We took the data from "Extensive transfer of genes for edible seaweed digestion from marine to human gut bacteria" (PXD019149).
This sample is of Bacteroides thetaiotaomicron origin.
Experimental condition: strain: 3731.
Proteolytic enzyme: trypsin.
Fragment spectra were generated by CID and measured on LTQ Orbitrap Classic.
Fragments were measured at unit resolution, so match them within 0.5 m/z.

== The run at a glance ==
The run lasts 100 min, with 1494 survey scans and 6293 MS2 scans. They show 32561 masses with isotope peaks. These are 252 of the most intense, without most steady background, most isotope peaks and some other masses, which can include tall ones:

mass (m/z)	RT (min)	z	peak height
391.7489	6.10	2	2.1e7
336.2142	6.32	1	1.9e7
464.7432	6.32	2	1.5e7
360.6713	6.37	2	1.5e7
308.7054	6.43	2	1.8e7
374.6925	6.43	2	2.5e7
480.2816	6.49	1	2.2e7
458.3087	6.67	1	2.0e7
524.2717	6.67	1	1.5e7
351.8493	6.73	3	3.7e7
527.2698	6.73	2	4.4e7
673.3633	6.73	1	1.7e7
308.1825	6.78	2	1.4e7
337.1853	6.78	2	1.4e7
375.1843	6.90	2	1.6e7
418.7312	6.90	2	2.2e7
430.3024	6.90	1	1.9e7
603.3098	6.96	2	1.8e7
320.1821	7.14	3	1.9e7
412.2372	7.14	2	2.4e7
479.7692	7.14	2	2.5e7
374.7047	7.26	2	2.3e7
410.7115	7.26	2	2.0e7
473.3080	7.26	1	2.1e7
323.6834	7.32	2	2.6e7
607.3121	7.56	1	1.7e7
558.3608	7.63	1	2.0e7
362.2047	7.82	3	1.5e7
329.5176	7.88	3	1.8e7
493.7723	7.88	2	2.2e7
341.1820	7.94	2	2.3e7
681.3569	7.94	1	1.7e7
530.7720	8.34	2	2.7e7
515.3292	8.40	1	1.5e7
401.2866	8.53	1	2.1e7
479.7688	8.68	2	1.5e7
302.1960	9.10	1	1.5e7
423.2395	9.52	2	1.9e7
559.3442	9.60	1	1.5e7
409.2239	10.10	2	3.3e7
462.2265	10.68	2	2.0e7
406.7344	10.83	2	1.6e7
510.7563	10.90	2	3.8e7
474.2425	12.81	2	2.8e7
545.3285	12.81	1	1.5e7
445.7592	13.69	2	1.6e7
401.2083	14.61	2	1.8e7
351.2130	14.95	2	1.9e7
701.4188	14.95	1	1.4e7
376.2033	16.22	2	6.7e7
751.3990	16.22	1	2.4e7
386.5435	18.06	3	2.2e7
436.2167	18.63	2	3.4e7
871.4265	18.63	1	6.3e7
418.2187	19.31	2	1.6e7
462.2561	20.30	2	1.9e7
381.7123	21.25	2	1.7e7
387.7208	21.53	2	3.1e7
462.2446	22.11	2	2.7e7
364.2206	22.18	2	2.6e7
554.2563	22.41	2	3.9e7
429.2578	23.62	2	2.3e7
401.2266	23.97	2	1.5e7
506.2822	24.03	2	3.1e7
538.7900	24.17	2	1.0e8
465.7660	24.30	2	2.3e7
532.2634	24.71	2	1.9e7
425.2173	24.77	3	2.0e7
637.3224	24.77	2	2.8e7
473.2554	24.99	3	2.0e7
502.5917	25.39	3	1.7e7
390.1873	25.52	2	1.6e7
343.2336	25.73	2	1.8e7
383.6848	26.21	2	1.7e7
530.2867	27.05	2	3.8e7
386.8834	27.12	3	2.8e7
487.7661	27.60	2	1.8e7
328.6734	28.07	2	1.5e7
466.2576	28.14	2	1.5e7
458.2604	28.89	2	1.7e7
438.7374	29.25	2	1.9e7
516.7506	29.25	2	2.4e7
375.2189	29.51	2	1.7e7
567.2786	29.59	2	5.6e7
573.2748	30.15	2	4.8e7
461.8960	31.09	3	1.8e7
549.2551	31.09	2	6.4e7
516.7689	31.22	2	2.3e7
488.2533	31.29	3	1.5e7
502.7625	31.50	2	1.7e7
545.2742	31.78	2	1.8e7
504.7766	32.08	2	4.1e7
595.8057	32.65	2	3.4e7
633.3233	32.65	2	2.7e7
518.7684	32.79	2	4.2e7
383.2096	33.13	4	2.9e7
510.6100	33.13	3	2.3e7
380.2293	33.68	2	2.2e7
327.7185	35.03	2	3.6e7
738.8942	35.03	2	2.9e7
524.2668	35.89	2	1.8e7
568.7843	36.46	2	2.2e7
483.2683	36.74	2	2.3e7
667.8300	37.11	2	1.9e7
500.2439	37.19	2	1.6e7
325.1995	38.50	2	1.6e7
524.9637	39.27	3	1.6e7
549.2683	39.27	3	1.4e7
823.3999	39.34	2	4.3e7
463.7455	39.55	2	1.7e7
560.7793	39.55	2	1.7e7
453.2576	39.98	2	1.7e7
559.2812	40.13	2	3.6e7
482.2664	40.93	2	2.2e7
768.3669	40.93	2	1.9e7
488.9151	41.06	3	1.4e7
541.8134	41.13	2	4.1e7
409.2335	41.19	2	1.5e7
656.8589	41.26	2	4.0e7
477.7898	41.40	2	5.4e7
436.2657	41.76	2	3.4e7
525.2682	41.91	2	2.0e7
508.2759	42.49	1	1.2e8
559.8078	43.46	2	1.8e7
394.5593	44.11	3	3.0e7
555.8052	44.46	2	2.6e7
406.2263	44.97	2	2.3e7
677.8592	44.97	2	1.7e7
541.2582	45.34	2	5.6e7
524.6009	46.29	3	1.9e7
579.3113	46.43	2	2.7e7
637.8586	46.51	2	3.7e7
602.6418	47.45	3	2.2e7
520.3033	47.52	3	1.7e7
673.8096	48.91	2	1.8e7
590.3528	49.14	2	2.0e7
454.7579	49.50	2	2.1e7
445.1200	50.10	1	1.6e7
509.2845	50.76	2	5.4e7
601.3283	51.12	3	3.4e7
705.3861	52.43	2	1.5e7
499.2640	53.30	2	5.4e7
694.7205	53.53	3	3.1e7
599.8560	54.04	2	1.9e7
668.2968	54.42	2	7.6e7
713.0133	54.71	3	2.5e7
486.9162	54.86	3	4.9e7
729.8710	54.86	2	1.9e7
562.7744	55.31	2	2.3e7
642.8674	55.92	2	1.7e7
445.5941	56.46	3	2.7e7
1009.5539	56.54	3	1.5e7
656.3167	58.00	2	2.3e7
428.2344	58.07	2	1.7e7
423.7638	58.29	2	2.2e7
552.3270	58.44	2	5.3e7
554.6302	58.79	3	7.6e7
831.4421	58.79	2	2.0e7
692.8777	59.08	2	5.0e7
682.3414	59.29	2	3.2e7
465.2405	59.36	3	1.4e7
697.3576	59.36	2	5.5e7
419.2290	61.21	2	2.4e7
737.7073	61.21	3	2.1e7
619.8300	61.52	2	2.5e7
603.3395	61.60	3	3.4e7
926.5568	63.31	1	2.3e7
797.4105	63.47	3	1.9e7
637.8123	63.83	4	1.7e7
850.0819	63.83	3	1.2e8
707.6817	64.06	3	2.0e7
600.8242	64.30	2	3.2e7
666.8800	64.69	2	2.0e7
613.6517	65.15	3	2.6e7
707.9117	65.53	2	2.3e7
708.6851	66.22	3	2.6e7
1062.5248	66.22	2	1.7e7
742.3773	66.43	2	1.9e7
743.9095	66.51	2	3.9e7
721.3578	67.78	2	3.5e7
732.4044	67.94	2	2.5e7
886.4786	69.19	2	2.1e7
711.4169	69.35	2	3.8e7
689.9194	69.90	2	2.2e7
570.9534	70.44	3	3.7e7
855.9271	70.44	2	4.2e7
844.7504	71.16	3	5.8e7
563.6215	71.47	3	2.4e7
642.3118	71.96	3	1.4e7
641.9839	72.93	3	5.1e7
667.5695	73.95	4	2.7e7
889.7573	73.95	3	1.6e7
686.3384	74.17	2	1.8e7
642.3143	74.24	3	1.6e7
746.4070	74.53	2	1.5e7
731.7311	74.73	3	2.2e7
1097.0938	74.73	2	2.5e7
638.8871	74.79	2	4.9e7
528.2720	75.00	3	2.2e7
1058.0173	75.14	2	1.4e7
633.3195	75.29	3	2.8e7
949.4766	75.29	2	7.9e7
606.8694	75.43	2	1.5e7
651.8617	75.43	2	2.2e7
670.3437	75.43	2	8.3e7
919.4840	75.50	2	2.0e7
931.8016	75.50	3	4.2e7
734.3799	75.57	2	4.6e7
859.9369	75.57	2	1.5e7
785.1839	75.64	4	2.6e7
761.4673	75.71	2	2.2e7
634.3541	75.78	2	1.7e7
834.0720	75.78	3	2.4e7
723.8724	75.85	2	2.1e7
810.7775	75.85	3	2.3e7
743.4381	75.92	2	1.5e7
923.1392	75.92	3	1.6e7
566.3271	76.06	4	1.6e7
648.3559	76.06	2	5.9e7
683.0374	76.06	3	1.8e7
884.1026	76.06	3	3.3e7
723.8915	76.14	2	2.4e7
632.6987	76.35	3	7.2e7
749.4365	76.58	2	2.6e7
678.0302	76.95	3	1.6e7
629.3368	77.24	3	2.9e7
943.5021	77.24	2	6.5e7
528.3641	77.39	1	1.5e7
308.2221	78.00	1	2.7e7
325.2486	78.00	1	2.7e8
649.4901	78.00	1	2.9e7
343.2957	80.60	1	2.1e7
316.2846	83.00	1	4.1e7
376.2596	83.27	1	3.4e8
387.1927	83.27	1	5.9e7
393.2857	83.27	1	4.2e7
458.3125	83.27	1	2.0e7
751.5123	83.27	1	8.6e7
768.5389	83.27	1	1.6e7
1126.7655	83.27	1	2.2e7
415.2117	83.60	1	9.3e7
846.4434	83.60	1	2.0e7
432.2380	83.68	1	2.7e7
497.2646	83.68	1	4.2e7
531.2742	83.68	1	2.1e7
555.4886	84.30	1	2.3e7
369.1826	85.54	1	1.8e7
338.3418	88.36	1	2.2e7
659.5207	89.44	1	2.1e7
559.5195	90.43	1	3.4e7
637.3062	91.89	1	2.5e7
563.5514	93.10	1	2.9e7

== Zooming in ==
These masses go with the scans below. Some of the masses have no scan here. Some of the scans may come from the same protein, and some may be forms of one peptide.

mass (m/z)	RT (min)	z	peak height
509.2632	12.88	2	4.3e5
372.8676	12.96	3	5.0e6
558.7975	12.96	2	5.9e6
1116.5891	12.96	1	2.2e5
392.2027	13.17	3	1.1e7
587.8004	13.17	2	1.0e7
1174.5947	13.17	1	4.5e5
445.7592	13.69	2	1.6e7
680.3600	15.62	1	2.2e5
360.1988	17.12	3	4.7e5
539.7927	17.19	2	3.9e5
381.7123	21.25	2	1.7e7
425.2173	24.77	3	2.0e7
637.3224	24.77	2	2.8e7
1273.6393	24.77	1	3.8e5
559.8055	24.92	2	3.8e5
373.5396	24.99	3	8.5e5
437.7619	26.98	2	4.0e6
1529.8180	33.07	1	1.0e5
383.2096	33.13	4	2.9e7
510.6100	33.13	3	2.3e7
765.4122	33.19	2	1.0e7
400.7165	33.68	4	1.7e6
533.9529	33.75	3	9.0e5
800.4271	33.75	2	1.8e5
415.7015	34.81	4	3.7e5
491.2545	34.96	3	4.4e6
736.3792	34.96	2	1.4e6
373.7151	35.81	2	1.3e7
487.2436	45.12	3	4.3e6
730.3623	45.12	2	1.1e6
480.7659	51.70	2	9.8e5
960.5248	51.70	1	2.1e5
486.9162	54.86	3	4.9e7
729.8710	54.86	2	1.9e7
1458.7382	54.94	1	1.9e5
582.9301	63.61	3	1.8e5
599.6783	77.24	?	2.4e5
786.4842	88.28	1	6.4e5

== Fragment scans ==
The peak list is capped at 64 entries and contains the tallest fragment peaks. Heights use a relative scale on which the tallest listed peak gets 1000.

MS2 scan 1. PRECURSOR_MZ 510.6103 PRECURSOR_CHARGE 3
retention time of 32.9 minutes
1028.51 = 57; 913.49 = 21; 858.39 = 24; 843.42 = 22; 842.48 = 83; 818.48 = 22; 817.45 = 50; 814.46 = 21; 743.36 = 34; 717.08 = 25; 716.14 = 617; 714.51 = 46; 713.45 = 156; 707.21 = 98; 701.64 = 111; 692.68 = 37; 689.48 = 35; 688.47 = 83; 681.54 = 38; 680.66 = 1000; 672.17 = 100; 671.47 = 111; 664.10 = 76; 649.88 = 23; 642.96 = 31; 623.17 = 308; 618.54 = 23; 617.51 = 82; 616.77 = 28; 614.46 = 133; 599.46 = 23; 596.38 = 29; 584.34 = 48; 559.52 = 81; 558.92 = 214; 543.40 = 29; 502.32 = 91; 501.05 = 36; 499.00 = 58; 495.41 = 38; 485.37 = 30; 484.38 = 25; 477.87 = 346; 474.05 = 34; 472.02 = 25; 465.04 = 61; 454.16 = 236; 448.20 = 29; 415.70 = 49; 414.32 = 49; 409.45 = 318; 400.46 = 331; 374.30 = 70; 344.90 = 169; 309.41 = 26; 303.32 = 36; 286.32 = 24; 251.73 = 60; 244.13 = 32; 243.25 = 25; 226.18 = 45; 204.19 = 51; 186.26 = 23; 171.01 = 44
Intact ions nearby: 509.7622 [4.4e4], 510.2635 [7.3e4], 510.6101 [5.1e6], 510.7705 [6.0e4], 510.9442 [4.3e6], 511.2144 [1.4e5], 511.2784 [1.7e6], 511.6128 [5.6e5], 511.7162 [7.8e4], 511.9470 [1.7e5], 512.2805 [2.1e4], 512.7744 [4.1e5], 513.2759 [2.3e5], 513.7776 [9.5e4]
Best match: VADKVAEEADKAVGK [99%]
Source protein: YtxH domain-containing protein (ERS852557_03878, A0A174VXA7)
Ion assignments:
204.19	y2
251.73	y5++
303.32	y3
344.90	y7++
374.30	y4
400.46	y8-H2O++
409.45	y8++
414.32	b4
454.16	y13+++
477.87	y14+++
484.38	y5-H2O
495.41	b5-H2O
502.32	y5
558.92	y11++
584.34	b6
599.46	y6-H2O
614.46	b12++
617.51	y6
618.54	y6 isotope
623.17	y12++
664.10	b13++
671.47	y7-NH3 or y13-H2O++
680.66	y13++
688.47	y7
689.48	y7 isotope
707.21	y14-H2O++
713.45	b7
714.51	b7 isotope
716.14	y14++
817.45	y8
818.48	y8 isotope
842.48	b8
843.42	b8 isotope
913.49	b9
1028.51	b10

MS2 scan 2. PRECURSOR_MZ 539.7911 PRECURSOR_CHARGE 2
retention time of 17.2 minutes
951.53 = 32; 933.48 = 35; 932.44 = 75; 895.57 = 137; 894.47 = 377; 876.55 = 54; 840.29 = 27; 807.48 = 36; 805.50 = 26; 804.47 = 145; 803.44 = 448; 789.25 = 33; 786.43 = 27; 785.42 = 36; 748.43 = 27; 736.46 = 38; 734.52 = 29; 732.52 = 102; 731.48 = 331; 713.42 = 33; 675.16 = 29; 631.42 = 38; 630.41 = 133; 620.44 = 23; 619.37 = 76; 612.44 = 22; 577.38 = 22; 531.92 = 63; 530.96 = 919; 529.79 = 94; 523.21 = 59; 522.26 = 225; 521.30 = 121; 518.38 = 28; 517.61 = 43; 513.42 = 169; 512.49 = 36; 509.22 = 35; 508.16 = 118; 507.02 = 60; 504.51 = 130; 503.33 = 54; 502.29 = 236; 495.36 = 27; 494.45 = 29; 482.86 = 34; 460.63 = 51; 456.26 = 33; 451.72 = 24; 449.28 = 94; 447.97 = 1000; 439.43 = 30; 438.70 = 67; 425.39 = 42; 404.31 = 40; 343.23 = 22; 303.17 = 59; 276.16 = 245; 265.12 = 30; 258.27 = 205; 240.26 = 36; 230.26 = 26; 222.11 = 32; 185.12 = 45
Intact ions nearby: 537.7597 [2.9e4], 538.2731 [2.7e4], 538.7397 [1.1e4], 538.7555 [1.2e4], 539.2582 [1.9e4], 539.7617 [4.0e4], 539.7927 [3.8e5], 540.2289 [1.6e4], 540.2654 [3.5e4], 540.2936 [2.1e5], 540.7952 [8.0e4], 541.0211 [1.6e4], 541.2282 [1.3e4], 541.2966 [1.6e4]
Best match: ALYTKPEEK [99%]
Source protein: DUF5053 domain-containing protein (GAN75_03015, A0A139JUN9)
Ion assignments:
185.12	b2
258.27	y2-H2O
276.16	y2
447.97	y7++
449.28	b4
502.29	y4
503.33	y4 isotope
504.51	y8++
530.96	prec-H2O++
577.38	b5
612.44	y5-H2O
630.41	y5
631.42	y5 isotope
713.42	y6-H2O
731.48	y6
732.52	y6 isotope
785.42	b7-H2O
803.44	b7
804.47	b7 isotope
876.55	y7-H2O
894.47	y7
895.57	y7 isotope
932.44	b8
933.48	b8 isotope

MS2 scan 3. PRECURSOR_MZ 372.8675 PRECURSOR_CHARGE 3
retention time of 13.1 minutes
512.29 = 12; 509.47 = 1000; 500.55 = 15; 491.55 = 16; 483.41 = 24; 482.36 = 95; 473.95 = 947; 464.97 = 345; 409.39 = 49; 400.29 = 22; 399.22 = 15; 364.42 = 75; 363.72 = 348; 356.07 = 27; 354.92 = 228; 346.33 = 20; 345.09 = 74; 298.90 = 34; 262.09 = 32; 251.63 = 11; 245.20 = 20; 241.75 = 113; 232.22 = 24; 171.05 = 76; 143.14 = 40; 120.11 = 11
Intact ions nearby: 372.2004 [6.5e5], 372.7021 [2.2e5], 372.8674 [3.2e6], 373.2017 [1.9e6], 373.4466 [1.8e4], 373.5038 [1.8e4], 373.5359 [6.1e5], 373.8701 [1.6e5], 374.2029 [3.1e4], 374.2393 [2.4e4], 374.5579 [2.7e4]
Against scan 1, this peptide measures about 413.23 Da lighter. Shared peaks include that scan's y8++. Shifted by that mass, divided by the ion's charge: that scan's b6 to 171.05 (b2 here), y13++ to 473.95 (y9++ here), y14++ to 509.47 (y10++ here).
Best match: VAEEADKAVGK [99%]
Source protein: YtxH domain-containing protein (ERS852557_03878, A0A174VXA7)
Ion assignments:
143.14	a2
171.05	b2
241.75	b5-H2O++
400.29	y8-H2O++
409.39	y8++
464.97	y9-H2O++
473.95	y9++
482.36	b5-H2O
483.41	b5-H2O isotope
509.47	y10++

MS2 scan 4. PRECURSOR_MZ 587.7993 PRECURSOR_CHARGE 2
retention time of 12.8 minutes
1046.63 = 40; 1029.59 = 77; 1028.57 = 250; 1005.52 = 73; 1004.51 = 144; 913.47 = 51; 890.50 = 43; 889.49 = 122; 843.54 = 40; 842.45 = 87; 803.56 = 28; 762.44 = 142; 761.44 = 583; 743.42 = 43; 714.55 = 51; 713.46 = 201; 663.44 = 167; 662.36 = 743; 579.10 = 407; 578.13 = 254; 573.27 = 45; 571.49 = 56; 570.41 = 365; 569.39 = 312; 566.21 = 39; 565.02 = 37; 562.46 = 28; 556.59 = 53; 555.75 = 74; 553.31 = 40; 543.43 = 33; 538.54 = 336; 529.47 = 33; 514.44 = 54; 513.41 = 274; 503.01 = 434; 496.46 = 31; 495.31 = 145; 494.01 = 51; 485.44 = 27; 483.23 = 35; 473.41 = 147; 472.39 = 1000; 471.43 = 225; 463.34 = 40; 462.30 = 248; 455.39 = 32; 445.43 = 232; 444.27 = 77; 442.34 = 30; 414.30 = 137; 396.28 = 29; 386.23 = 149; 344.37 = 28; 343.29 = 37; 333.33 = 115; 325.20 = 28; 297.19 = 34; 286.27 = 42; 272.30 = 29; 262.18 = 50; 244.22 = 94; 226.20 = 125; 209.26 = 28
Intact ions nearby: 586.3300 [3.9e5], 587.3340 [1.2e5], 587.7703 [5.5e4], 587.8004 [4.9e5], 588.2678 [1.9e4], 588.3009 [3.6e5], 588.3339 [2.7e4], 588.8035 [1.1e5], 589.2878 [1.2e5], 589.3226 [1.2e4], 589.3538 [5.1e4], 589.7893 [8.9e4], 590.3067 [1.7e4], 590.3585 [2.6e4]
Compared with scan 1, this peptide measures about 355.23 Da lighter. Shared peaks include that scan's b4, b7, b8, b9 and b10. Moved by the same mass, divided by the ion's charge: that scan's y6 to 262.18 (y2 here), y7 to 333.33 (y3 here), y8 to 462.30 (y4 here), y12++ to 445.43 (y8++ here), y13++ to 503.01 (y9++ here).
Best match: VADKVAEEADK [99%]
Source protein: YtxH domain-containing protein (ERS852557_03878, A0A174VXA7)
Ion assignments:
244.22	y2-H2O
262.18	y2
286.27	b3
333.33	y3
386.23	a4
396.28	b4-H2O
414.30	b4
444.27	y4-H2O
445.43	y8++
462.30	y4
463.34	y4 isotope
495.31	b5-H2O
503.01	y9++
513.41	b5
514.44	b5 isotope
538.54	y10++
573.27	y5-H2O
579.10	prec-H2O++
662.36	y6
663.44	y6 isotope
713.46	b7
714.55	b7 isotope
743.42	y7-H2O
761.44	y7
762.44	y7 isotope
842.45	b8
843.54	b8 isotope
889.49	y8
890.50	y8 isotope
913.47	b9
1004.51	y9
1005.52	y9 isotope
1028.57	b10
1029.59	b10 isotope

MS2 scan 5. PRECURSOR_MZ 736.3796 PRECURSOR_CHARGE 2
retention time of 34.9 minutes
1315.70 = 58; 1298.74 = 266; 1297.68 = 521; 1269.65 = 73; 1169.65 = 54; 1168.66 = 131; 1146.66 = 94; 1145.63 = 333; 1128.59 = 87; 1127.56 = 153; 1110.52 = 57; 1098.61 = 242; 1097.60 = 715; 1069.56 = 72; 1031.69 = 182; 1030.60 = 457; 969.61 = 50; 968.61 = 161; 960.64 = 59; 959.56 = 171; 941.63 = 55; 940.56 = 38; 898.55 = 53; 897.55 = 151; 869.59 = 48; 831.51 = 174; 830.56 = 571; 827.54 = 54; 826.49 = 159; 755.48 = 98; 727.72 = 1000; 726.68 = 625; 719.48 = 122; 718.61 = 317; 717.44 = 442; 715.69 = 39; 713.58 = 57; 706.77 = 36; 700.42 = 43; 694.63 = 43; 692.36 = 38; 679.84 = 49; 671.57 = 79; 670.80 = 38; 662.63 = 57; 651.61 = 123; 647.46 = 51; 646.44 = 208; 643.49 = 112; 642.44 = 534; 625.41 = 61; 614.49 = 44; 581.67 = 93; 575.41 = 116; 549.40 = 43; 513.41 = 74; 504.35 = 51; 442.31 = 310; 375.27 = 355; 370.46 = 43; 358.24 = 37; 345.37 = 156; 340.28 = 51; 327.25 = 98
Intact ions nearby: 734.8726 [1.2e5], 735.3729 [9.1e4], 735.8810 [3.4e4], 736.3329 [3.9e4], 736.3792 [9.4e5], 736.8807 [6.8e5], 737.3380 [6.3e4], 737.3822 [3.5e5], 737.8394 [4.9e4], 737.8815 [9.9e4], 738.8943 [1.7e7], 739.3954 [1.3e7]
Best match: IGRDAEIAAAEAER [99%]
Source protein: YtxH domain-containing protein (ERS852557_03878, A0A174VXA7)
Ion assignments:
327.25	b3
358.24	y3-NH3
375.27	y3
442.31	b4
504.35	y4
513.41	b5
549.40	b11++
575.41	y5
614.49	a6
625.41	b6-NH3
642.44	b6
643.49	b6 isotope
646.44	y6
647.46	y6 isotope
651.61	y12++
679.84	y13++
700.42	y7-NH3
717.44	y7
727.72	prec-H2O++
755.48	b7
826.49	b8
827.54	b8 isotope
830.56	y8
831.51	y8 isotope
869.59	a9
897.55	b9
898.55	b9 isotope
940.56	a10
941.63	y9-H2O
959.56	y9
960.64	y9 isotope
968.61	b10
969.61	b10 isotope
1030.60	y10
1031.69	y10 isotope
1069.56	a11
1097.60	b11
1098.61	b11 isotope
1127.56	y11-H2O
1145.63	y11
1146.66	y11 isotope
1168.66	b12
1169.65	b12 isotope
1269.65	a13
1297.68	b13
1298.74	b13 isotope

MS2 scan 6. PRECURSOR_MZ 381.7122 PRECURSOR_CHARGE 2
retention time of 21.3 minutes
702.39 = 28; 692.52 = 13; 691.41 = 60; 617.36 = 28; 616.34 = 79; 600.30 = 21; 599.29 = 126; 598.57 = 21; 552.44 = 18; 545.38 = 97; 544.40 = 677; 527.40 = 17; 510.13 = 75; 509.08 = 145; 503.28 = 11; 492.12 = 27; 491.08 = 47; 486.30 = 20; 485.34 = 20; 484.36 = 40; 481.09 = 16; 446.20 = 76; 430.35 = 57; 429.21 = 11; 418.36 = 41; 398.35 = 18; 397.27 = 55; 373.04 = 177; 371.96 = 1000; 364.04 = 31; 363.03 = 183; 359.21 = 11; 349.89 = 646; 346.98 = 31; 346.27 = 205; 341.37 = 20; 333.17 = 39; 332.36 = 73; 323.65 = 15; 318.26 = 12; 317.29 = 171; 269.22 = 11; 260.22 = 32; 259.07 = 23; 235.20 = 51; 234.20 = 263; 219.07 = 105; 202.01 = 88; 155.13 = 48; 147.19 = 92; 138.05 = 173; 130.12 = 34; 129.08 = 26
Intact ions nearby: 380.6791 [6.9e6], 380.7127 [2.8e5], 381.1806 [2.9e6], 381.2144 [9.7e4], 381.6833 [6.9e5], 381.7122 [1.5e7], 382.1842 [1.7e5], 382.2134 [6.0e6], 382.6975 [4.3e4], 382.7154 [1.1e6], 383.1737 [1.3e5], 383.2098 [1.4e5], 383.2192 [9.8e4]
Best match: AM[+15.9949]NIGLK [50%]; else AM[+15.9949]NLGLK [50%]
Leucine and isoleucine cannot be told apart here.
Source protein: YtxH domain-containing protein (ERS852557_03878, A0A174VXA7)
Ion assignments (best match):
129.08	y1-H2O
130.12	y1-NH3
147.19	y1
219.07	b2
260.22	y2
317.29	y3
333.17	b3
346.27	y6++
430.35	y4
446.20	b4
503.28	b5
544.40	y5
545.38	y5 isotope
599.29	b6-NH3
600.30	b6-NH3 isotope
616.34	b6
617.36	b6 isotope
691.41	y6
692.52	y6 isotope

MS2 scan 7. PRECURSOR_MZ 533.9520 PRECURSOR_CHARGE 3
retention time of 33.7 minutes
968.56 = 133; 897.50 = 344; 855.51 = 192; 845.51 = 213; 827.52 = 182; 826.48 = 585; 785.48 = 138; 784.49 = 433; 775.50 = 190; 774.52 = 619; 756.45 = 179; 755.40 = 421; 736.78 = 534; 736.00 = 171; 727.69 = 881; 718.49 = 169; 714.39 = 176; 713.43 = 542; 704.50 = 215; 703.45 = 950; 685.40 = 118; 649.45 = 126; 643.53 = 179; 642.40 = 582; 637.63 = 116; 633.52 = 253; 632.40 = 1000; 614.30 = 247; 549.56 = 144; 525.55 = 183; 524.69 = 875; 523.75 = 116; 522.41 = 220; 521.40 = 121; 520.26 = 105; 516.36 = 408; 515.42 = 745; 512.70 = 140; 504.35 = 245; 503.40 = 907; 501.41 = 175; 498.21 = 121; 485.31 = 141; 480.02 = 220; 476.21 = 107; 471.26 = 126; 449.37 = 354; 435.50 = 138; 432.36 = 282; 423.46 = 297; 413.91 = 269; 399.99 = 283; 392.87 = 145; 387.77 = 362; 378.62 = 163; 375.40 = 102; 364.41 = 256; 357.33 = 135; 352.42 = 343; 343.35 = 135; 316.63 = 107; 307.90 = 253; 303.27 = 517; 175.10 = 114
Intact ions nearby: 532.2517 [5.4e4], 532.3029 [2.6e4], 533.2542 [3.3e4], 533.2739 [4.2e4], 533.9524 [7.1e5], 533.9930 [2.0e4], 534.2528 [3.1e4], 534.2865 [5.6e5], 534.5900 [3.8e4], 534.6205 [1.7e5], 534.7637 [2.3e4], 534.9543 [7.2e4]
Compared with scan 5, the neutral mass is about 128.09 Da heavier. Recurring here: that scan's b6, b7, b8, b9, b10 and b11++. Moved by the same mass: scan 5's y3 to 503.40 (y4 here), y4 to 632.40 (y5 here), y5 to 703.45 (y6 here), y6 to 774.52 (y7 here), y7 to 845.51 (y8 here).
Best match: IGRDAEIAAAEAERK [99%]
Source protein: YtxH domain-containing protein (ERS852557_03878, A0A174VXA7)
Ion assignments:
303.27	y2
352.42	y6++
387.77	y7++
413.91	b8++
423.46	y8++
432.36	y3
449.37	b9++
480.02	y9++
503.40	y4
504.35	y4 isotope
549.56	b11++
632.40	y5
633.52	y5 isotope
637.63	y12++
642.40	b6
643.53	b6 isotope
649.45	b13++
685.40	y6-H2O
703.45	y6
704.50	y6 isotope
718.49	b14-H2O++
727.69	b14++
755.40	b7
756.45	b7 isotope
774.52	y7
775.50	y7 isotope
826.48	b8
827.52	b8 isotope
845.51	y8
897.50	b9
968.56	b10

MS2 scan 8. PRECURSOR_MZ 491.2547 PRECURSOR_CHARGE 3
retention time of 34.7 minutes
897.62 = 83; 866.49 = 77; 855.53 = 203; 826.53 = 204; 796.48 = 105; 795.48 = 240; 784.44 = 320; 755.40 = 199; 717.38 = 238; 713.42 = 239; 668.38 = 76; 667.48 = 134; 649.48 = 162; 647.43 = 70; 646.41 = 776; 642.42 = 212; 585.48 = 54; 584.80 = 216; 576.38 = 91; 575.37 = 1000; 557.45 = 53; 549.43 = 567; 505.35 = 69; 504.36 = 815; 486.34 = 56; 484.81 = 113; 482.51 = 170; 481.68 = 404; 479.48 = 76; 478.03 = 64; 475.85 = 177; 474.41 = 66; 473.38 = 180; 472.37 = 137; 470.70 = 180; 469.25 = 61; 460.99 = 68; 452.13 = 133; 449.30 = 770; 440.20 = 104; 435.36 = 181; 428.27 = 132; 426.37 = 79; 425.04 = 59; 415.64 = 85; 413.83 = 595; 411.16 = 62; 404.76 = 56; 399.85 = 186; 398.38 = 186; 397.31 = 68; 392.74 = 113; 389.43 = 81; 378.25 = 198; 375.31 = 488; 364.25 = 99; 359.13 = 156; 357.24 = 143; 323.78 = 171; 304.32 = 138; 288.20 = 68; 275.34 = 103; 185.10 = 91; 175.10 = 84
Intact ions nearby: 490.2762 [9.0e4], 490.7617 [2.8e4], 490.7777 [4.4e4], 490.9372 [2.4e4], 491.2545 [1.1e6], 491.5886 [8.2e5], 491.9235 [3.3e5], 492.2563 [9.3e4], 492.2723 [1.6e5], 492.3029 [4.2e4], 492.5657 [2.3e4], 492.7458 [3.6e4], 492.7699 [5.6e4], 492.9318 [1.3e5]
Same neutral mass as scan 5, at another charge and at about the same time. The peaks in common include scan 5's b8, b9, b11++, y3, y4, y5, y6 and y7.
Best match: IGRDAEIAAAEAER [99%]
Source protein: YtxH domain-containing protein (ERS852557_03878, A0A174VXA7)
Ion assignments:
175.10	y1
288.20	y5++
304.32	y2
323.78	y6++
357.24	y3-H2O
359.13	y7++
375.31	y3
378.25	b7++
404.76	b8-H2O++
413.83	b8++
449.30	b9++
475.85	b10-H2O++
484.81	b10++
486.34	y4-H2O
504.36	y4
505.35	y4 isotope
549.43	b11++
557.45	y5-H2O
575.37	y5
576.38	y5 isotope
584.80	b12++
642.42	b6
646.41	y6
647.43	y6 isotope
649.48	b13++
717.38	y7
755.40	b7
826.53	b8
897.62	b9

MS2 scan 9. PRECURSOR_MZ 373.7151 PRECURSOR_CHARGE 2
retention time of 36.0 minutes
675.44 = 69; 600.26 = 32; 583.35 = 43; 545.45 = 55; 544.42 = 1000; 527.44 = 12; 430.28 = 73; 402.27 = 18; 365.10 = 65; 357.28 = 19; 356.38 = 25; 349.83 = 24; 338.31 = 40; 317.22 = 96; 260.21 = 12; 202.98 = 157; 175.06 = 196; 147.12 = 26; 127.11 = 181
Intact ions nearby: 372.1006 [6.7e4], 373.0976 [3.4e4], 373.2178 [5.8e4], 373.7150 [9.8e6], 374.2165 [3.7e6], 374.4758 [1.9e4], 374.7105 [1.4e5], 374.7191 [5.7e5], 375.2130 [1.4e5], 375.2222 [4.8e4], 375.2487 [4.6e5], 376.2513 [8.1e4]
Best match: AMNIGLK [50%]; else AMNLGLK [50%]
Leucine and isoleucine cannot be told apart here.
Source protein: YtxH domain-containing protein (ERS852557_03878, A0A174VXA7)
Ion assignments (best match):
147.12	y1
175.06	a2
202.98	b2
260.21	y2
317.22	y3 or b3
338.31	y6++
544.42	y5
545.45	y5 isotope
583.35	b6-NH3
600.26	b6
675.44	y6

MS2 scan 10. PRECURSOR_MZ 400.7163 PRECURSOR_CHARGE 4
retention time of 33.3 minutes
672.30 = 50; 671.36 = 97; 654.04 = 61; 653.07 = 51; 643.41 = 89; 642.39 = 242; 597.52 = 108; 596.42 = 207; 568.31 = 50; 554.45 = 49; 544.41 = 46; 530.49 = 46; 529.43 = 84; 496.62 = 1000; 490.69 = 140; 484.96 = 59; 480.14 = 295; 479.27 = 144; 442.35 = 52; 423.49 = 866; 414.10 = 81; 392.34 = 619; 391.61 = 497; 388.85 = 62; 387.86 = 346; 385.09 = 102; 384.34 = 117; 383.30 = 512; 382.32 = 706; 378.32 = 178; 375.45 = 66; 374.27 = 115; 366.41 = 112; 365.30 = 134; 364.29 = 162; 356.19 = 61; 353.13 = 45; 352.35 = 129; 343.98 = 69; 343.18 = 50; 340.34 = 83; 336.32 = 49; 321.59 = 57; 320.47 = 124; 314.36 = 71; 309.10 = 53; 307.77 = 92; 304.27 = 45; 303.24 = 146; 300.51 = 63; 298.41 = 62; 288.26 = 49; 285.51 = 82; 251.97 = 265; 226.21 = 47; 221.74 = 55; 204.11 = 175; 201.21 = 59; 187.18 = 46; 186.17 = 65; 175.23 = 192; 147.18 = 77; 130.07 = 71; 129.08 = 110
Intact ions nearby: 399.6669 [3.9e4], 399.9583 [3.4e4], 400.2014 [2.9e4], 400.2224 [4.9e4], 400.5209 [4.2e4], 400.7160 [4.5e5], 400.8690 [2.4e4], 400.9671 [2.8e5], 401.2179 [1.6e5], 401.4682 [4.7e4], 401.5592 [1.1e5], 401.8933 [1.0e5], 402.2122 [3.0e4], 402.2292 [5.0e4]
Same neutral mass as scan 7, at another charge and at about the same time. Recurring here: that scan's b6, y2, y6++, y7++, y8++ and y9++.
Best match: IGRDAEIAAAEAERK [99%]
Source protein: YtxH domain-containing protein (ERS852557_03878, A0A174VXA7)
Ion assignments:
129.08	y1-H2O
147.18	y1
303.24	y2
320.47	y9+++
352.35	y6++
378.32	b7++
387.86	y7++
423.49	y8++
442.35	b4
480.14	y9++
484.96	b10++
496.62	y14+++
544.41	y10++
642.39	b6
643.41	b6 isotope

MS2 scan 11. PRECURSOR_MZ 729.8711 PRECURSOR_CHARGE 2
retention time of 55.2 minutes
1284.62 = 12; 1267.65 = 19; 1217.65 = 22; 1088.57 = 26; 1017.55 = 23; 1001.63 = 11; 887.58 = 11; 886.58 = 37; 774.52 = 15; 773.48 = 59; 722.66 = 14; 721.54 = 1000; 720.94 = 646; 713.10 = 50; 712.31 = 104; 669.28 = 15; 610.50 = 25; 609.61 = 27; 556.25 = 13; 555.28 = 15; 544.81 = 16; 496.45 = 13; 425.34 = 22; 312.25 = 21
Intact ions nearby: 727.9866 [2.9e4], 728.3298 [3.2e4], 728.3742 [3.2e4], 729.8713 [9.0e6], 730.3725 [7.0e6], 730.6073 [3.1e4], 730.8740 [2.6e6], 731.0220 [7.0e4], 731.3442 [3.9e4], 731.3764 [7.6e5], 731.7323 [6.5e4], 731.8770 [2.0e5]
Best match: QLESDIYNAIHR [99%]
Source protein: YtxH domain-containing protein (ERS852557_03878, A0A174VXA7)
Ion assignments:
312.25	y2
425.34	y3
496.45	y4
555.28	b5-H2O
609.61	y10++
720.94	prec-H2O++
773.48	y6
774.52	y6 isotope
886.58	y7
887.58	y7 isotope
1017.55	b9-NH3
1088.57	y9
1217.65	y10
1267.65	b11-NH3
1284.62	b11

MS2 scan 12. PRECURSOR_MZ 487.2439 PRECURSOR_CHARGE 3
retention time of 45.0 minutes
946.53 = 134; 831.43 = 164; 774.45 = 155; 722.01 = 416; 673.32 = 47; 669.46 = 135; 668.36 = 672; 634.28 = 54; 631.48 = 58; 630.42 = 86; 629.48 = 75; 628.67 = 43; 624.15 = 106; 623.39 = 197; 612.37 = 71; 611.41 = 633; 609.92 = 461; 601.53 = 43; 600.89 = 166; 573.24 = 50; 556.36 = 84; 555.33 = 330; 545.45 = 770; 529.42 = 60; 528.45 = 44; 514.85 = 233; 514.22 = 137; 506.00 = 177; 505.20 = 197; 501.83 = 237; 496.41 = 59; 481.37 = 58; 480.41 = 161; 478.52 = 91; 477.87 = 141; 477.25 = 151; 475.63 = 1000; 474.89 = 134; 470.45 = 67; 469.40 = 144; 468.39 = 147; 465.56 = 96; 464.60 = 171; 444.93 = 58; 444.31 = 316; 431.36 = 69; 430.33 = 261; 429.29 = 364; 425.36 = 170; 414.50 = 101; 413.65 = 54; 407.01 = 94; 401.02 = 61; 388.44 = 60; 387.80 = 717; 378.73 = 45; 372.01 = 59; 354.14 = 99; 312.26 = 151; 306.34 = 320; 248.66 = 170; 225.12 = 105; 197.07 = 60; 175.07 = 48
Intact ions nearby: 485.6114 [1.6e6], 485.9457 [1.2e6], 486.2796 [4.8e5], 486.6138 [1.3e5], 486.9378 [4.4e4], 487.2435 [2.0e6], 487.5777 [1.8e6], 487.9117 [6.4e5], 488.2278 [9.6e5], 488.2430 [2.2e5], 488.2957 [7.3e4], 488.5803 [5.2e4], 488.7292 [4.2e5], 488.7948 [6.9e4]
Compared with scan 11, the neutral mass is about 0.98 Da heavier. Recurring here: scan 11's y2, y3, y4 and y10++.
Best match: QLESDIYN[+0.9840]AIHR [99%]
Source protein: YtxH domain-containing protein (ERS852557_03878, A0A174VXA7)
Ion assignments:
175.07	y1
225.12	b2-NH3
306.34	y5++
312.26	y2
354.14	b3-NH3
387.80	y6++
425.36	y3
444.31	y7++
496.41	y4
501.83	y8++
545.45	y9++
555.33	b5-H2O
556.36	b5-H2O isotope
573.24	b5
609.92	y10++
611.41	y5
612.37	y5 isotope
774.45	y6
831.43	b7-H2O

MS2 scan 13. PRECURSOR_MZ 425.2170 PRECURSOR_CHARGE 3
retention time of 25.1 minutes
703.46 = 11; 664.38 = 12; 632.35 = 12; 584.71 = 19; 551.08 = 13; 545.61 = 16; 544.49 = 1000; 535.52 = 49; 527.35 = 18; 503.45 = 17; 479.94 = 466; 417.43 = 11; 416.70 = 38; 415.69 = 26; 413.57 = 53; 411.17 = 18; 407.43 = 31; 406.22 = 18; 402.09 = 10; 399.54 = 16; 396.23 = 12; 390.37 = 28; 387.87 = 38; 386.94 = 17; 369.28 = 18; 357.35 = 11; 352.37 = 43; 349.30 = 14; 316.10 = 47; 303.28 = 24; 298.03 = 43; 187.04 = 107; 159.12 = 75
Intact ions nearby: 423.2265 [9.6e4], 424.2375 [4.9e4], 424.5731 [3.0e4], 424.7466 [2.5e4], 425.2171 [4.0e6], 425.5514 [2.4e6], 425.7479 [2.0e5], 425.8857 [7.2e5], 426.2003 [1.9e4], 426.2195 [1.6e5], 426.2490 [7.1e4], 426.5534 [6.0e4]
Against scan 7, the neutral mass is about 326.21 Da lighter. Shared peaks include that scan's y2, y6++, y7++ and y9++. Shifted by that mass: that scan's b6 to 316.10 (b3 here).
Best match: DAEIAAAEAERK [99%]
Source protein: YtxH domain-containing protein (ERS852557_03878, A0A174VXA7)
Ion assignments:
159.12	a2
187.04	b2
298.03	b3-H2O
303.28	y2
316.10	b3
352.37	y6++
387.87	y7++
479.94	y9++
535.52	y10-H2O++
544.49	y10++

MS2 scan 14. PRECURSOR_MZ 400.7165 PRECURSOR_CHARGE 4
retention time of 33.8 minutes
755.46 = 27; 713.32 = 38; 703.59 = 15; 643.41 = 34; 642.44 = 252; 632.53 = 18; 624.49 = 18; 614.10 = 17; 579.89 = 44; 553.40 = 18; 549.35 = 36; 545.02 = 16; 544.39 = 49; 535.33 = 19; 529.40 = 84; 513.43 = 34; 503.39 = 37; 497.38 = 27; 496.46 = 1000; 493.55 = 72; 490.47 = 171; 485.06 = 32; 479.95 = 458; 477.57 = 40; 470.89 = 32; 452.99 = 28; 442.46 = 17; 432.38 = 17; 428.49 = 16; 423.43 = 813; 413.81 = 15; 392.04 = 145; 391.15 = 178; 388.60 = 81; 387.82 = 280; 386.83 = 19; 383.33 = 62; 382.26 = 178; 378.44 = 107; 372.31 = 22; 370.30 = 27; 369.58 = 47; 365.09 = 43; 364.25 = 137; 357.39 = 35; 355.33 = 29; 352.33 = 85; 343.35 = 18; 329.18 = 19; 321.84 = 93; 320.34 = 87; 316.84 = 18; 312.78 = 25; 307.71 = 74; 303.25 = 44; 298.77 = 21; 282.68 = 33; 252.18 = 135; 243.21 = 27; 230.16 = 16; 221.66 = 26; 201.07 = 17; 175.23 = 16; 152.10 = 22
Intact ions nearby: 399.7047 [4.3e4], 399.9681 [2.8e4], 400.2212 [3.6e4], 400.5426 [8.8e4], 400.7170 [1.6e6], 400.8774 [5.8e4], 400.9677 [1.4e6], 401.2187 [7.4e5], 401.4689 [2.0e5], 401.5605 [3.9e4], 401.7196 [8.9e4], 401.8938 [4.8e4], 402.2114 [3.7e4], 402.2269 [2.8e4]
Same precursor as scan 10. Recurring here: scan 10's y2, y6++, y7++, y8++, y9++, y9+++, y10++ and y14+++.
Best match: IGRDAEIAAAEAERK [99%]
Source protein: YtxH domain-containing protein (ERS852557_03878, A0A174VXA7)
Ion assignments:
252.18	y4++
303.25	y2
320.34	y9+++
321.84	b6++
352.33	y6++
378.44	b7++
387.82	y7++
423.43	y8++
479.95	y9++
496.46	y14+++
503.39	y4
513.43	b5
544.39	y10++
549.35	b11++
579.89	y11++
642.44	b6
643.41	b6 isotope
755.46	b7

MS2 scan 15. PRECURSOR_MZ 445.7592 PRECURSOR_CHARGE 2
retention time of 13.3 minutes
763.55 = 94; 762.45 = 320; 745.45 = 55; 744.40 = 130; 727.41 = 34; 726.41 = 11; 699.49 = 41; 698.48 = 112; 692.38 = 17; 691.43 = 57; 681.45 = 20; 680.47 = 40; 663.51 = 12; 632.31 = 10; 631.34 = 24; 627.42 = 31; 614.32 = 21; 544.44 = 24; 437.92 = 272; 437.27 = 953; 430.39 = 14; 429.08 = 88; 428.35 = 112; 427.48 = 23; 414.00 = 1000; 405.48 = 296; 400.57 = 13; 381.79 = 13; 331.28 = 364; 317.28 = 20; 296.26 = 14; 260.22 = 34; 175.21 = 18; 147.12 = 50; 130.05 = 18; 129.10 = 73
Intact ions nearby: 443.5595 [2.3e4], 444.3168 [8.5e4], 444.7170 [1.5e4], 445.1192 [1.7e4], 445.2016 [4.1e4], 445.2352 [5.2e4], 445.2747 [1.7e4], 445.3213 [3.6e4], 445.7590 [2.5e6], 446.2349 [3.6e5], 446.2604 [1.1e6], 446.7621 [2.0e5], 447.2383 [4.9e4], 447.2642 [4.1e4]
Best match: KAM[+15.9949]NIGLK [50%]; else KAM[+15.9949]NLGLK [50%]
Leucine and isoleucine cannot be told apart here.
Source protein: YtxH domain-containing protein (ERS852557_03878, A0A174VXA7)
Ion assignments (best match):
129.10	y1-H2O
147.12	y1
260.22	y2
317.28	y3
544.44	y5
614.32	b6-NH3
631.34	b6
632.31	b6 isotope
691.43	y6
692.38	y6 isotope
726.41	b7-H2O
727.41	b7-NH3
744.40	b7
762.45	y7
763.55	y7 isotope

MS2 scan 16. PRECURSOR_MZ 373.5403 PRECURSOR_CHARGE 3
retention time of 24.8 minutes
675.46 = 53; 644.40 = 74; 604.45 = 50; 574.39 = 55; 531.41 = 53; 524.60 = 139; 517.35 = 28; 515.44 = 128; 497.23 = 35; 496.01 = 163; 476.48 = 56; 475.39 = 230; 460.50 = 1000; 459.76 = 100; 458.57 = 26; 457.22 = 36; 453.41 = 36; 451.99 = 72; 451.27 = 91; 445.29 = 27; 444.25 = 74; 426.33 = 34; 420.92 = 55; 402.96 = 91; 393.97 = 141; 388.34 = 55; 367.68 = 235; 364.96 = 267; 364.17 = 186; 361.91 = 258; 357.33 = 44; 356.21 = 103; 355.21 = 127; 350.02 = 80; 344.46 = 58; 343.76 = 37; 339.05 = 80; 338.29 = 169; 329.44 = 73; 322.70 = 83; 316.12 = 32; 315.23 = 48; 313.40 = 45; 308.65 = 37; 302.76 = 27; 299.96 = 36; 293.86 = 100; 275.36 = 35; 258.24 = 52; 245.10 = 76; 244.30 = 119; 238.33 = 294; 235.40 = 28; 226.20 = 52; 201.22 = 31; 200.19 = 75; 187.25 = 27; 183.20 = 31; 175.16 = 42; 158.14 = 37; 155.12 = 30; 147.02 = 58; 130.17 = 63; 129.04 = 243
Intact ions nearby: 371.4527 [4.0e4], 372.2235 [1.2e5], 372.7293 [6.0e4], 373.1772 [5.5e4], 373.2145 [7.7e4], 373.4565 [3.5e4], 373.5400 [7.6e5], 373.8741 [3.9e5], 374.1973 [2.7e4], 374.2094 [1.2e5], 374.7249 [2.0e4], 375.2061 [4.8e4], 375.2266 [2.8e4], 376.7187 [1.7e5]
Best match: GEKLSENTLK [98%]
Source protein: Uncharacterized protein (GAN91_22710, A0A0P0F845)
Ion assignments:
129.04	y1-H2O
147.02	y1
238.33	y4++
293.86	y5-H2O++
315.23	b3
322.70	b6++
367.68	prec-H2O+++
402.96	y7++
475.39	y4
476.48	y4 isotope
515.44	b5
604.45	y5
644.40	b6

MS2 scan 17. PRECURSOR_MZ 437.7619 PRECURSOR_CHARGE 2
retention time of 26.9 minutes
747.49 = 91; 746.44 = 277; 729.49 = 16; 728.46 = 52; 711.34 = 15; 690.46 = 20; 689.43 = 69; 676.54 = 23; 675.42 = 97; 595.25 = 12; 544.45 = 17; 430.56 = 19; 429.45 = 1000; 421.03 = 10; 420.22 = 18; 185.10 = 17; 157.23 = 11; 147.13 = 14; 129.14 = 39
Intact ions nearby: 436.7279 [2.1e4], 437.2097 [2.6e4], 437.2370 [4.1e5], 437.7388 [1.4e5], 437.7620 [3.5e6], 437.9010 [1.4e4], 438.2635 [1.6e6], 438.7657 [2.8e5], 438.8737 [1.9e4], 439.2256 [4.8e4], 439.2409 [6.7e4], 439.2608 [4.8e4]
Best match: KAMNIGLK [50%]; else KAMNLGLK [50%]
Leucine and isoleucine cannot be told apart here.
Source protein: YtxH domain-containing protein (ERS852557_03878, A0A174VXA7)
Ion assignments (best match):
129.14	y1-H2O
147.13	y1
675.42	y6
676.54	y6 isotope
728.46	b7
746.44	y7
747.49	y7 isotope

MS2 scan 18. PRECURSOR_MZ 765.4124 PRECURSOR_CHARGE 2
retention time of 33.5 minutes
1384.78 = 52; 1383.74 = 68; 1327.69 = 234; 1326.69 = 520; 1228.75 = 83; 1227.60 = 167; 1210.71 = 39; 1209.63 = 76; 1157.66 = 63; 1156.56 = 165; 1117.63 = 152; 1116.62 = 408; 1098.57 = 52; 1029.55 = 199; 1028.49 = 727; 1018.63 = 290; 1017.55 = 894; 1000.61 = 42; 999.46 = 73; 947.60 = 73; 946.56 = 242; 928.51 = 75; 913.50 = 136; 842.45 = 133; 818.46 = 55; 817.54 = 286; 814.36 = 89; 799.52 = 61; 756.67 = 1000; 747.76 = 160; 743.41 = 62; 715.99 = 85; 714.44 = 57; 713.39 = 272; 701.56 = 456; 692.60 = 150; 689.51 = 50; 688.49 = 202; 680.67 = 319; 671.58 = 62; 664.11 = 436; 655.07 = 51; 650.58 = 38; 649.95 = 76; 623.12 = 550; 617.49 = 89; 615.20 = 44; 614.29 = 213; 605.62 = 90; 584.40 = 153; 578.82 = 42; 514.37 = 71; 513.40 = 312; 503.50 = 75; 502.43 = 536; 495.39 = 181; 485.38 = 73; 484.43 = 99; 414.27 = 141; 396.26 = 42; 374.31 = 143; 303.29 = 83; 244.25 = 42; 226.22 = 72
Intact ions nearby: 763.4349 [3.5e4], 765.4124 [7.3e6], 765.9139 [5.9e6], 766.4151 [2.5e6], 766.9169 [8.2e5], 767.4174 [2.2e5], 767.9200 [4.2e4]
Same neutral mass as scan 1, at another charge. Recurring here: that scan's y4, y5, y6, y7, y8, y12++, y13++ and y14++.
Best match: VADKVAEEADKAVGK [99%]
Source protein: YtxH domain-containing protein (ERS852557_03878, A0A174VXA7)
Ion assignments:
303.29	y3
374.31	y4
396.26	b4-H2O
414.27	b4
484.43	y5-H2O
495.39	b5-H2O
502.43	y5
503.50	y5 isotope
513.40	b5
514.37	b5 isotope
578.82	b11++
584.40	b6
617.49	y6
623.12	y12++
664.11	b13++
680.67	y13++
688.49	y7
689.51	y7 isotope
692.60	b14++
713.39	b7
714.44	b7 isotope
715.99	y14++
756.67	prec-H2O++
799.52	y8-H2O
817.54	y8
818.46	y8 isotope
842.45	b8
913.50	b9
928.51	y9-H2O
946.56	y9
947.60	y9 isotope
999.46	y10-H2O
1017.55	y10
1018.63	y10 isotope
1028.49	b10
1029.55	b10 isotope
1098.57	y11-H2O
1116.62	y11
1117.63	y11 isotope
1156.56	b11
1157.66	b11 isotope
1209.63	b12-H2O
1227.60	b12
1228.75	b12 isotope
1326.69	b13
1327.69	b13 isotope
1383.74	b14
1384.78	b14 isotope

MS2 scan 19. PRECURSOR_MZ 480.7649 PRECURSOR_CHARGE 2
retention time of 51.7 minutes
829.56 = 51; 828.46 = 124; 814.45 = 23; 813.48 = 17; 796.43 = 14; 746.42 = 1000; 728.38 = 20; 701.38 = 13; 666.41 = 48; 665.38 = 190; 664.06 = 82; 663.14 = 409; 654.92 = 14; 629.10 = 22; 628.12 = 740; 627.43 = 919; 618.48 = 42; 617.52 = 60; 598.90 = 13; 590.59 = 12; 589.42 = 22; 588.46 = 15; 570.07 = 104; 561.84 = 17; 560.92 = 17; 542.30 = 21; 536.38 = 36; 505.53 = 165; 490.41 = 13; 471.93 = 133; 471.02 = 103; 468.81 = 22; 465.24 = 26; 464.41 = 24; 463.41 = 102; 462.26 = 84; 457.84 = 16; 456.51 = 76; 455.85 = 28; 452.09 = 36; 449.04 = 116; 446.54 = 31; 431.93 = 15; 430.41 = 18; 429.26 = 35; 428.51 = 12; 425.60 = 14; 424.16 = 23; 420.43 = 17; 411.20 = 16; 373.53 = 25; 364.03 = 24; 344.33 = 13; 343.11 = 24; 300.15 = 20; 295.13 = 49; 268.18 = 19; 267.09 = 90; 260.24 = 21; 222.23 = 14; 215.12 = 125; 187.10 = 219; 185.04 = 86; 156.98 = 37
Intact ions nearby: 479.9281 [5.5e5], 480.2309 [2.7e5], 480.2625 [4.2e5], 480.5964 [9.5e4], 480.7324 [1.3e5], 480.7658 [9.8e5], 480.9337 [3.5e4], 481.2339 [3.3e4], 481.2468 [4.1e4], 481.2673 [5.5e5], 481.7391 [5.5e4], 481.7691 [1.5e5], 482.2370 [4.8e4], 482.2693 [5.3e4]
Best match: TLEEDLLK [85%]; else another sequence or form [15%]
Source protein: DUF5053 domain-containing protein (GAN75_03015, A0A139JUN9)
Ion assignments:
187.10	a2
215.12	b2
260.24	y2
471.93	prec-H2O++
570.07	b5-H2O
617.52	y5
746.42	y6
814.45	b7

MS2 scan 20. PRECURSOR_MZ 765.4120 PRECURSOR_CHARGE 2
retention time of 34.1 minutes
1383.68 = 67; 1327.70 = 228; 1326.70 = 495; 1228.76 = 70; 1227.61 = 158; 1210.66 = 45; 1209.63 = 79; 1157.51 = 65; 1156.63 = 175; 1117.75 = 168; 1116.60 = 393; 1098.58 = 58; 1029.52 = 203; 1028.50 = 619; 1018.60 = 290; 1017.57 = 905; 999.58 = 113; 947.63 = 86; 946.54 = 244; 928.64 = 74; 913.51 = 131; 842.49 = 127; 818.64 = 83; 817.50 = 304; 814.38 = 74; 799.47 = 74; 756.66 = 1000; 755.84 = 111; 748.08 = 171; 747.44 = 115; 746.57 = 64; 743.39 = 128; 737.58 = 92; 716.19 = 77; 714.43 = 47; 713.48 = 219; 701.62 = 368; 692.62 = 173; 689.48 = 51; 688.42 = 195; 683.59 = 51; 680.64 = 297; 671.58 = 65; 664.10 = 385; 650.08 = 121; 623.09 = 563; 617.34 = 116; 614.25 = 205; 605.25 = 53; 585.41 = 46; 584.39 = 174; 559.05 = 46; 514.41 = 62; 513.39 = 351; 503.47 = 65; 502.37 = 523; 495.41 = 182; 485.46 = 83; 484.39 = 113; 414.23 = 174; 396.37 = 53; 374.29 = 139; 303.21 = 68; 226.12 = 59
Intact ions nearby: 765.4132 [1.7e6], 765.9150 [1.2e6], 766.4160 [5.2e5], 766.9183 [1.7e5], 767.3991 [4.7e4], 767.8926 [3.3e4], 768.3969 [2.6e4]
The same neutral mass as scan 1, at another charge. The peaks in common include that scan's y5, y6, y7, y8, y11++, y12++, y13++ and y14++.
Best match: VADKVAEEADKAVGK [99%]
Source protein: YtxH domain-containing protein (ERS852557_03878, A0A174VXA7)
Ion assignments:
303.21	y3
374.29	y4
396.37	b4-H2O
414.23	b4
484.39	y5-H2O
495.41	b5-H2O
502.37	y5
503.47	y5 isotope
513.39	b5
514.41	b5 isotope
559.05	y11++
584.39	b6
585.41	b6 isotope
617.34	y6
623.09	y12++
664.10	b13++
680.64	y13++
688.42	y7
689.48	y7 isotope
692.62	b14++
713.48	b7
714.43	b7 isotope
716.19	y14++
756.66	prec-H2O++
799.47	y8-H2O
814.38	a8
817.50	y8
818.64	y8 isotope
842.49	b8
913.51	b9
928.64	y9-H2O
946.54	y9
947.63	y9 isotope
999.58	y10-H2O
1017.57	y10
1018.60	y10 isotope
1028.50	b10
1029.52	b10 isotope
1098.58	y11-H2O
1116.60	y11
1117.75	y11 isotope
1156.63	b11
1157.51	b11 isotope
1209.63	b12-H2O
1227.61	b12
1228.76	b12 isotope
1326.70	b13
1327.70	b13 isotope
1383.68	b14

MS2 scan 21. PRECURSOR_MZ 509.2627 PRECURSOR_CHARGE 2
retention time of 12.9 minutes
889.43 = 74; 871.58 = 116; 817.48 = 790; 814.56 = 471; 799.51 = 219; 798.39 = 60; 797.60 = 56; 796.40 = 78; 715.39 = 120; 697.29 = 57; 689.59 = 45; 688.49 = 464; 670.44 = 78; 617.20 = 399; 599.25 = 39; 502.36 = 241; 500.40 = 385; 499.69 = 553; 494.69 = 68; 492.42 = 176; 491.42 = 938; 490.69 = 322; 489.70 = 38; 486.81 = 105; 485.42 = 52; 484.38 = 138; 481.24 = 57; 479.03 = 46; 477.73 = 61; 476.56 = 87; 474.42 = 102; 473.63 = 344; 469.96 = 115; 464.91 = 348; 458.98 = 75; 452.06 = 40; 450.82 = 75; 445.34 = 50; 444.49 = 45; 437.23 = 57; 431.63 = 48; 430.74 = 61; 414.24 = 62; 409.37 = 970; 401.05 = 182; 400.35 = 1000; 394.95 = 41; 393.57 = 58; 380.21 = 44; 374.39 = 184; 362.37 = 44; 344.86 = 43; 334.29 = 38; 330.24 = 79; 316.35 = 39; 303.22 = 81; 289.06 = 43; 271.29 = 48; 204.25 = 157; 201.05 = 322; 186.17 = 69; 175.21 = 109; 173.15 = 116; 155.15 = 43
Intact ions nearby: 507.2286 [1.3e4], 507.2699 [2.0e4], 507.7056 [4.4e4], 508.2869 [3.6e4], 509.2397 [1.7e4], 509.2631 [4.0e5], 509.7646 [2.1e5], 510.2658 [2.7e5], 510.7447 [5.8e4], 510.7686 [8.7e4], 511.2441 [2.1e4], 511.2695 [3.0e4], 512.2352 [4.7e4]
Against scan 1, this peptide measures about 512.30 Da lighter. The peaks in common include that scan's y3, y4, y5, y6, y7, y7++, y8 and y8++. Moved by the same mass: that scan's b7 to 201.05 (b2 here), b8 to 330.24 (b3 here), b9 to 401.05 (b4 here).
Best match: AEEADKAVGK [99%]
Source protein: YtxH domain-containing protein (ERS852557_03878, A0A174VXA7)
Ion assignments:
173.15	a2
186.17	y2-H2O
201.05	b2
204.25	y2
303.22	y3
330.24	b3
344.86	y7++
374.39	y4
401.05	b4
409.37	y8++
473.63	y9++
484.38	y5-H2O
500.40	prec-H2O++
502.36	y5
617.20	y6
670.44	y7-H2O
688.49	y7
689.59	y7 isotope
697.29	b7-H2O
715.39	b7
796.40	b8-H2O
799.51	y8-H2O
814.56	b8
817.48	y8
871.58	b9

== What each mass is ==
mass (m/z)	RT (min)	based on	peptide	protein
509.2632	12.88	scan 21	AEEADKAVGK	YtxH domain-containing protein (A0A174VXA7)
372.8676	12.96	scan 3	VAEEADKAVGK	YtxH domain-containing protein (A0A174VXA7)
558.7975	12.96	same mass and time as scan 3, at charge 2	VAEEADKAVGK	YtxH domain-containing protein (A0A174VXA7)
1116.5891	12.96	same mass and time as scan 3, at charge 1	VAEEADKAVGK	YtxH domain-containing protein (A0A174VXA7)
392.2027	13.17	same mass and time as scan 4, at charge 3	VADKVAEEADK	YtxH domain-containing protein (A0A174VXA7)
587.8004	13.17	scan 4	VADKVAEEADK	YtxH domain-containing protein (A0A174VXA7)
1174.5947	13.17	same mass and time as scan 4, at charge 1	VADKVAEEADK	YtxH domain-containing protein (A0A174VXA7)
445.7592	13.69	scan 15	KAM[+15.9949]NIGLK (I or L uncertain)	YtxH domain-containing protein (A0A174VXA7)
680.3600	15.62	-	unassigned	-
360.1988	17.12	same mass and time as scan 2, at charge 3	ALYTKPEEK	DUF5053 domain-containing protein (A0A139JUN9)
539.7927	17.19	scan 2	ALYTKPEEK	DUF5053 domain-containing protein (A0A139JUN9)
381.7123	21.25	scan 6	AM[+15.9949]NIGLK (I or L uncertain)	YtxH domain-containing protein (A0A174VXA7)
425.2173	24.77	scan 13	DAEIAAAEAERK	YtxH domain-containing protein (A0A174VXA7)
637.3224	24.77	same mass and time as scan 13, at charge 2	DAEIAAAEAERK	YtxH domain-containing protein (A0A174VXA7)
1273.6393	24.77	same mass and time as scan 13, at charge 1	DAEIAAAEAERK	YtxH domain-containing protein (A0A174VXA7)
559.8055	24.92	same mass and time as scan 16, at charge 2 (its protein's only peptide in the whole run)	GEKLSENTLK	Uncharacterized protein (A0A0P0F845) (rests on one peptide)
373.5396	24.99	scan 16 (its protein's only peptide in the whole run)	GEKLSENTLK	Uncharacterized protein (A0A0P0F845) (rests on one peptide)
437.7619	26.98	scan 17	KAMNIGLK (I or L uncertain)	YtxH domain-containing protein (A0A174VXA7)
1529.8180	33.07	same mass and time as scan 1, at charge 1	VADKVAEEADKAVGK	YtxH domain-containing protein (A0A174VXA7)
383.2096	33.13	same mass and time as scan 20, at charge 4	VADKVAEEADKAVGK	YtxH domain-containing protein (A0A174VXA7)
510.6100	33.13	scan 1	VADKVAEEADKAVGK	YtxH domain-containing protein (A0A174VXA7)
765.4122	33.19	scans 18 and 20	VADKVAEEADKAVGK	YtxH domain-containing protein (A0A174VXA7)
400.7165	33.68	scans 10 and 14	IGRDAEIAAAEAERK	YtxH domain-containing protein (A0A174VXA7)
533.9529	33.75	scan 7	IGRDAEIAAAEAERK	YtxH domain-containing protein (A0A174VXA7)
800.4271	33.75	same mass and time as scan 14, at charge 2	IGRDAEIAAAEAERK	YtxH domain-containing protein (A0A174VXA7)
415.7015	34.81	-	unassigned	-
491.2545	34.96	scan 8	IGRDAEIAAAEAER	YtxH domain-containing protein (A0A174VXA7)
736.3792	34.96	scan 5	IGRDAEIAAAEAER	YtxH domain-containing protein (A0A174VXA7)
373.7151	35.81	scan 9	AMNIGLK (I or L uncertain)	YtxH domain-containing protein (A0A174VXA7)
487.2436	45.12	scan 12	QLESDIYN[+0.9840]AIHR	YtxH domain-containing protein (A0A174VXA7)
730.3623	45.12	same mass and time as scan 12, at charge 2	QLESDIYN[+0.9840]AIHR	YtxH domain-containing protein (A0A174VXA7)
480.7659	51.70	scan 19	TLEEDLLK	DUF5053 domain-containing protein (A0A139JUN9)
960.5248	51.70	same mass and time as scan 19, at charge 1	TLEEDLLK	DUF5053 domain-containing protein (A0A139JUN9)
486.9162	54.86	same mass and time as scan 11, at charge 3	QLESDIYNAIHR	YtxH domain-containing protein (A0A174VXA7)
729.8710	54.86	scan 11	QLESDIYNAIHR	YtxH domain-containing protein (A0A174VXA7)
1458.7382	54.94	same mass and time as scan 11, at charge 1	QLESDIYNAIHR	YtxH domain-containing protein (A0A174VXA7)
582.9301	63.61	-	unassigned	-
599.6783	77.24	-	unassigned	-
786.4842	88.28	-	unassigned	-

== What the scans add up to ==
- Scans 1, 3, 4, 5, 6, 7, 8, 9, 10, 11, 12, 13, 14, 15, 17, 18, 20 and 21: 10 peptides of YtxH domain-containing protein (ERS852557_03878, A0A174VXA7). These scans cover residues 33-66 and 74-88 of its 95 residues.
- Scans 2 and 19: 2 peptides of DUF5053 domain-containing protein (GAN75_03015, A0A139JUN9). These scans cover residues 3-10 and 28-36 of its 132 residues.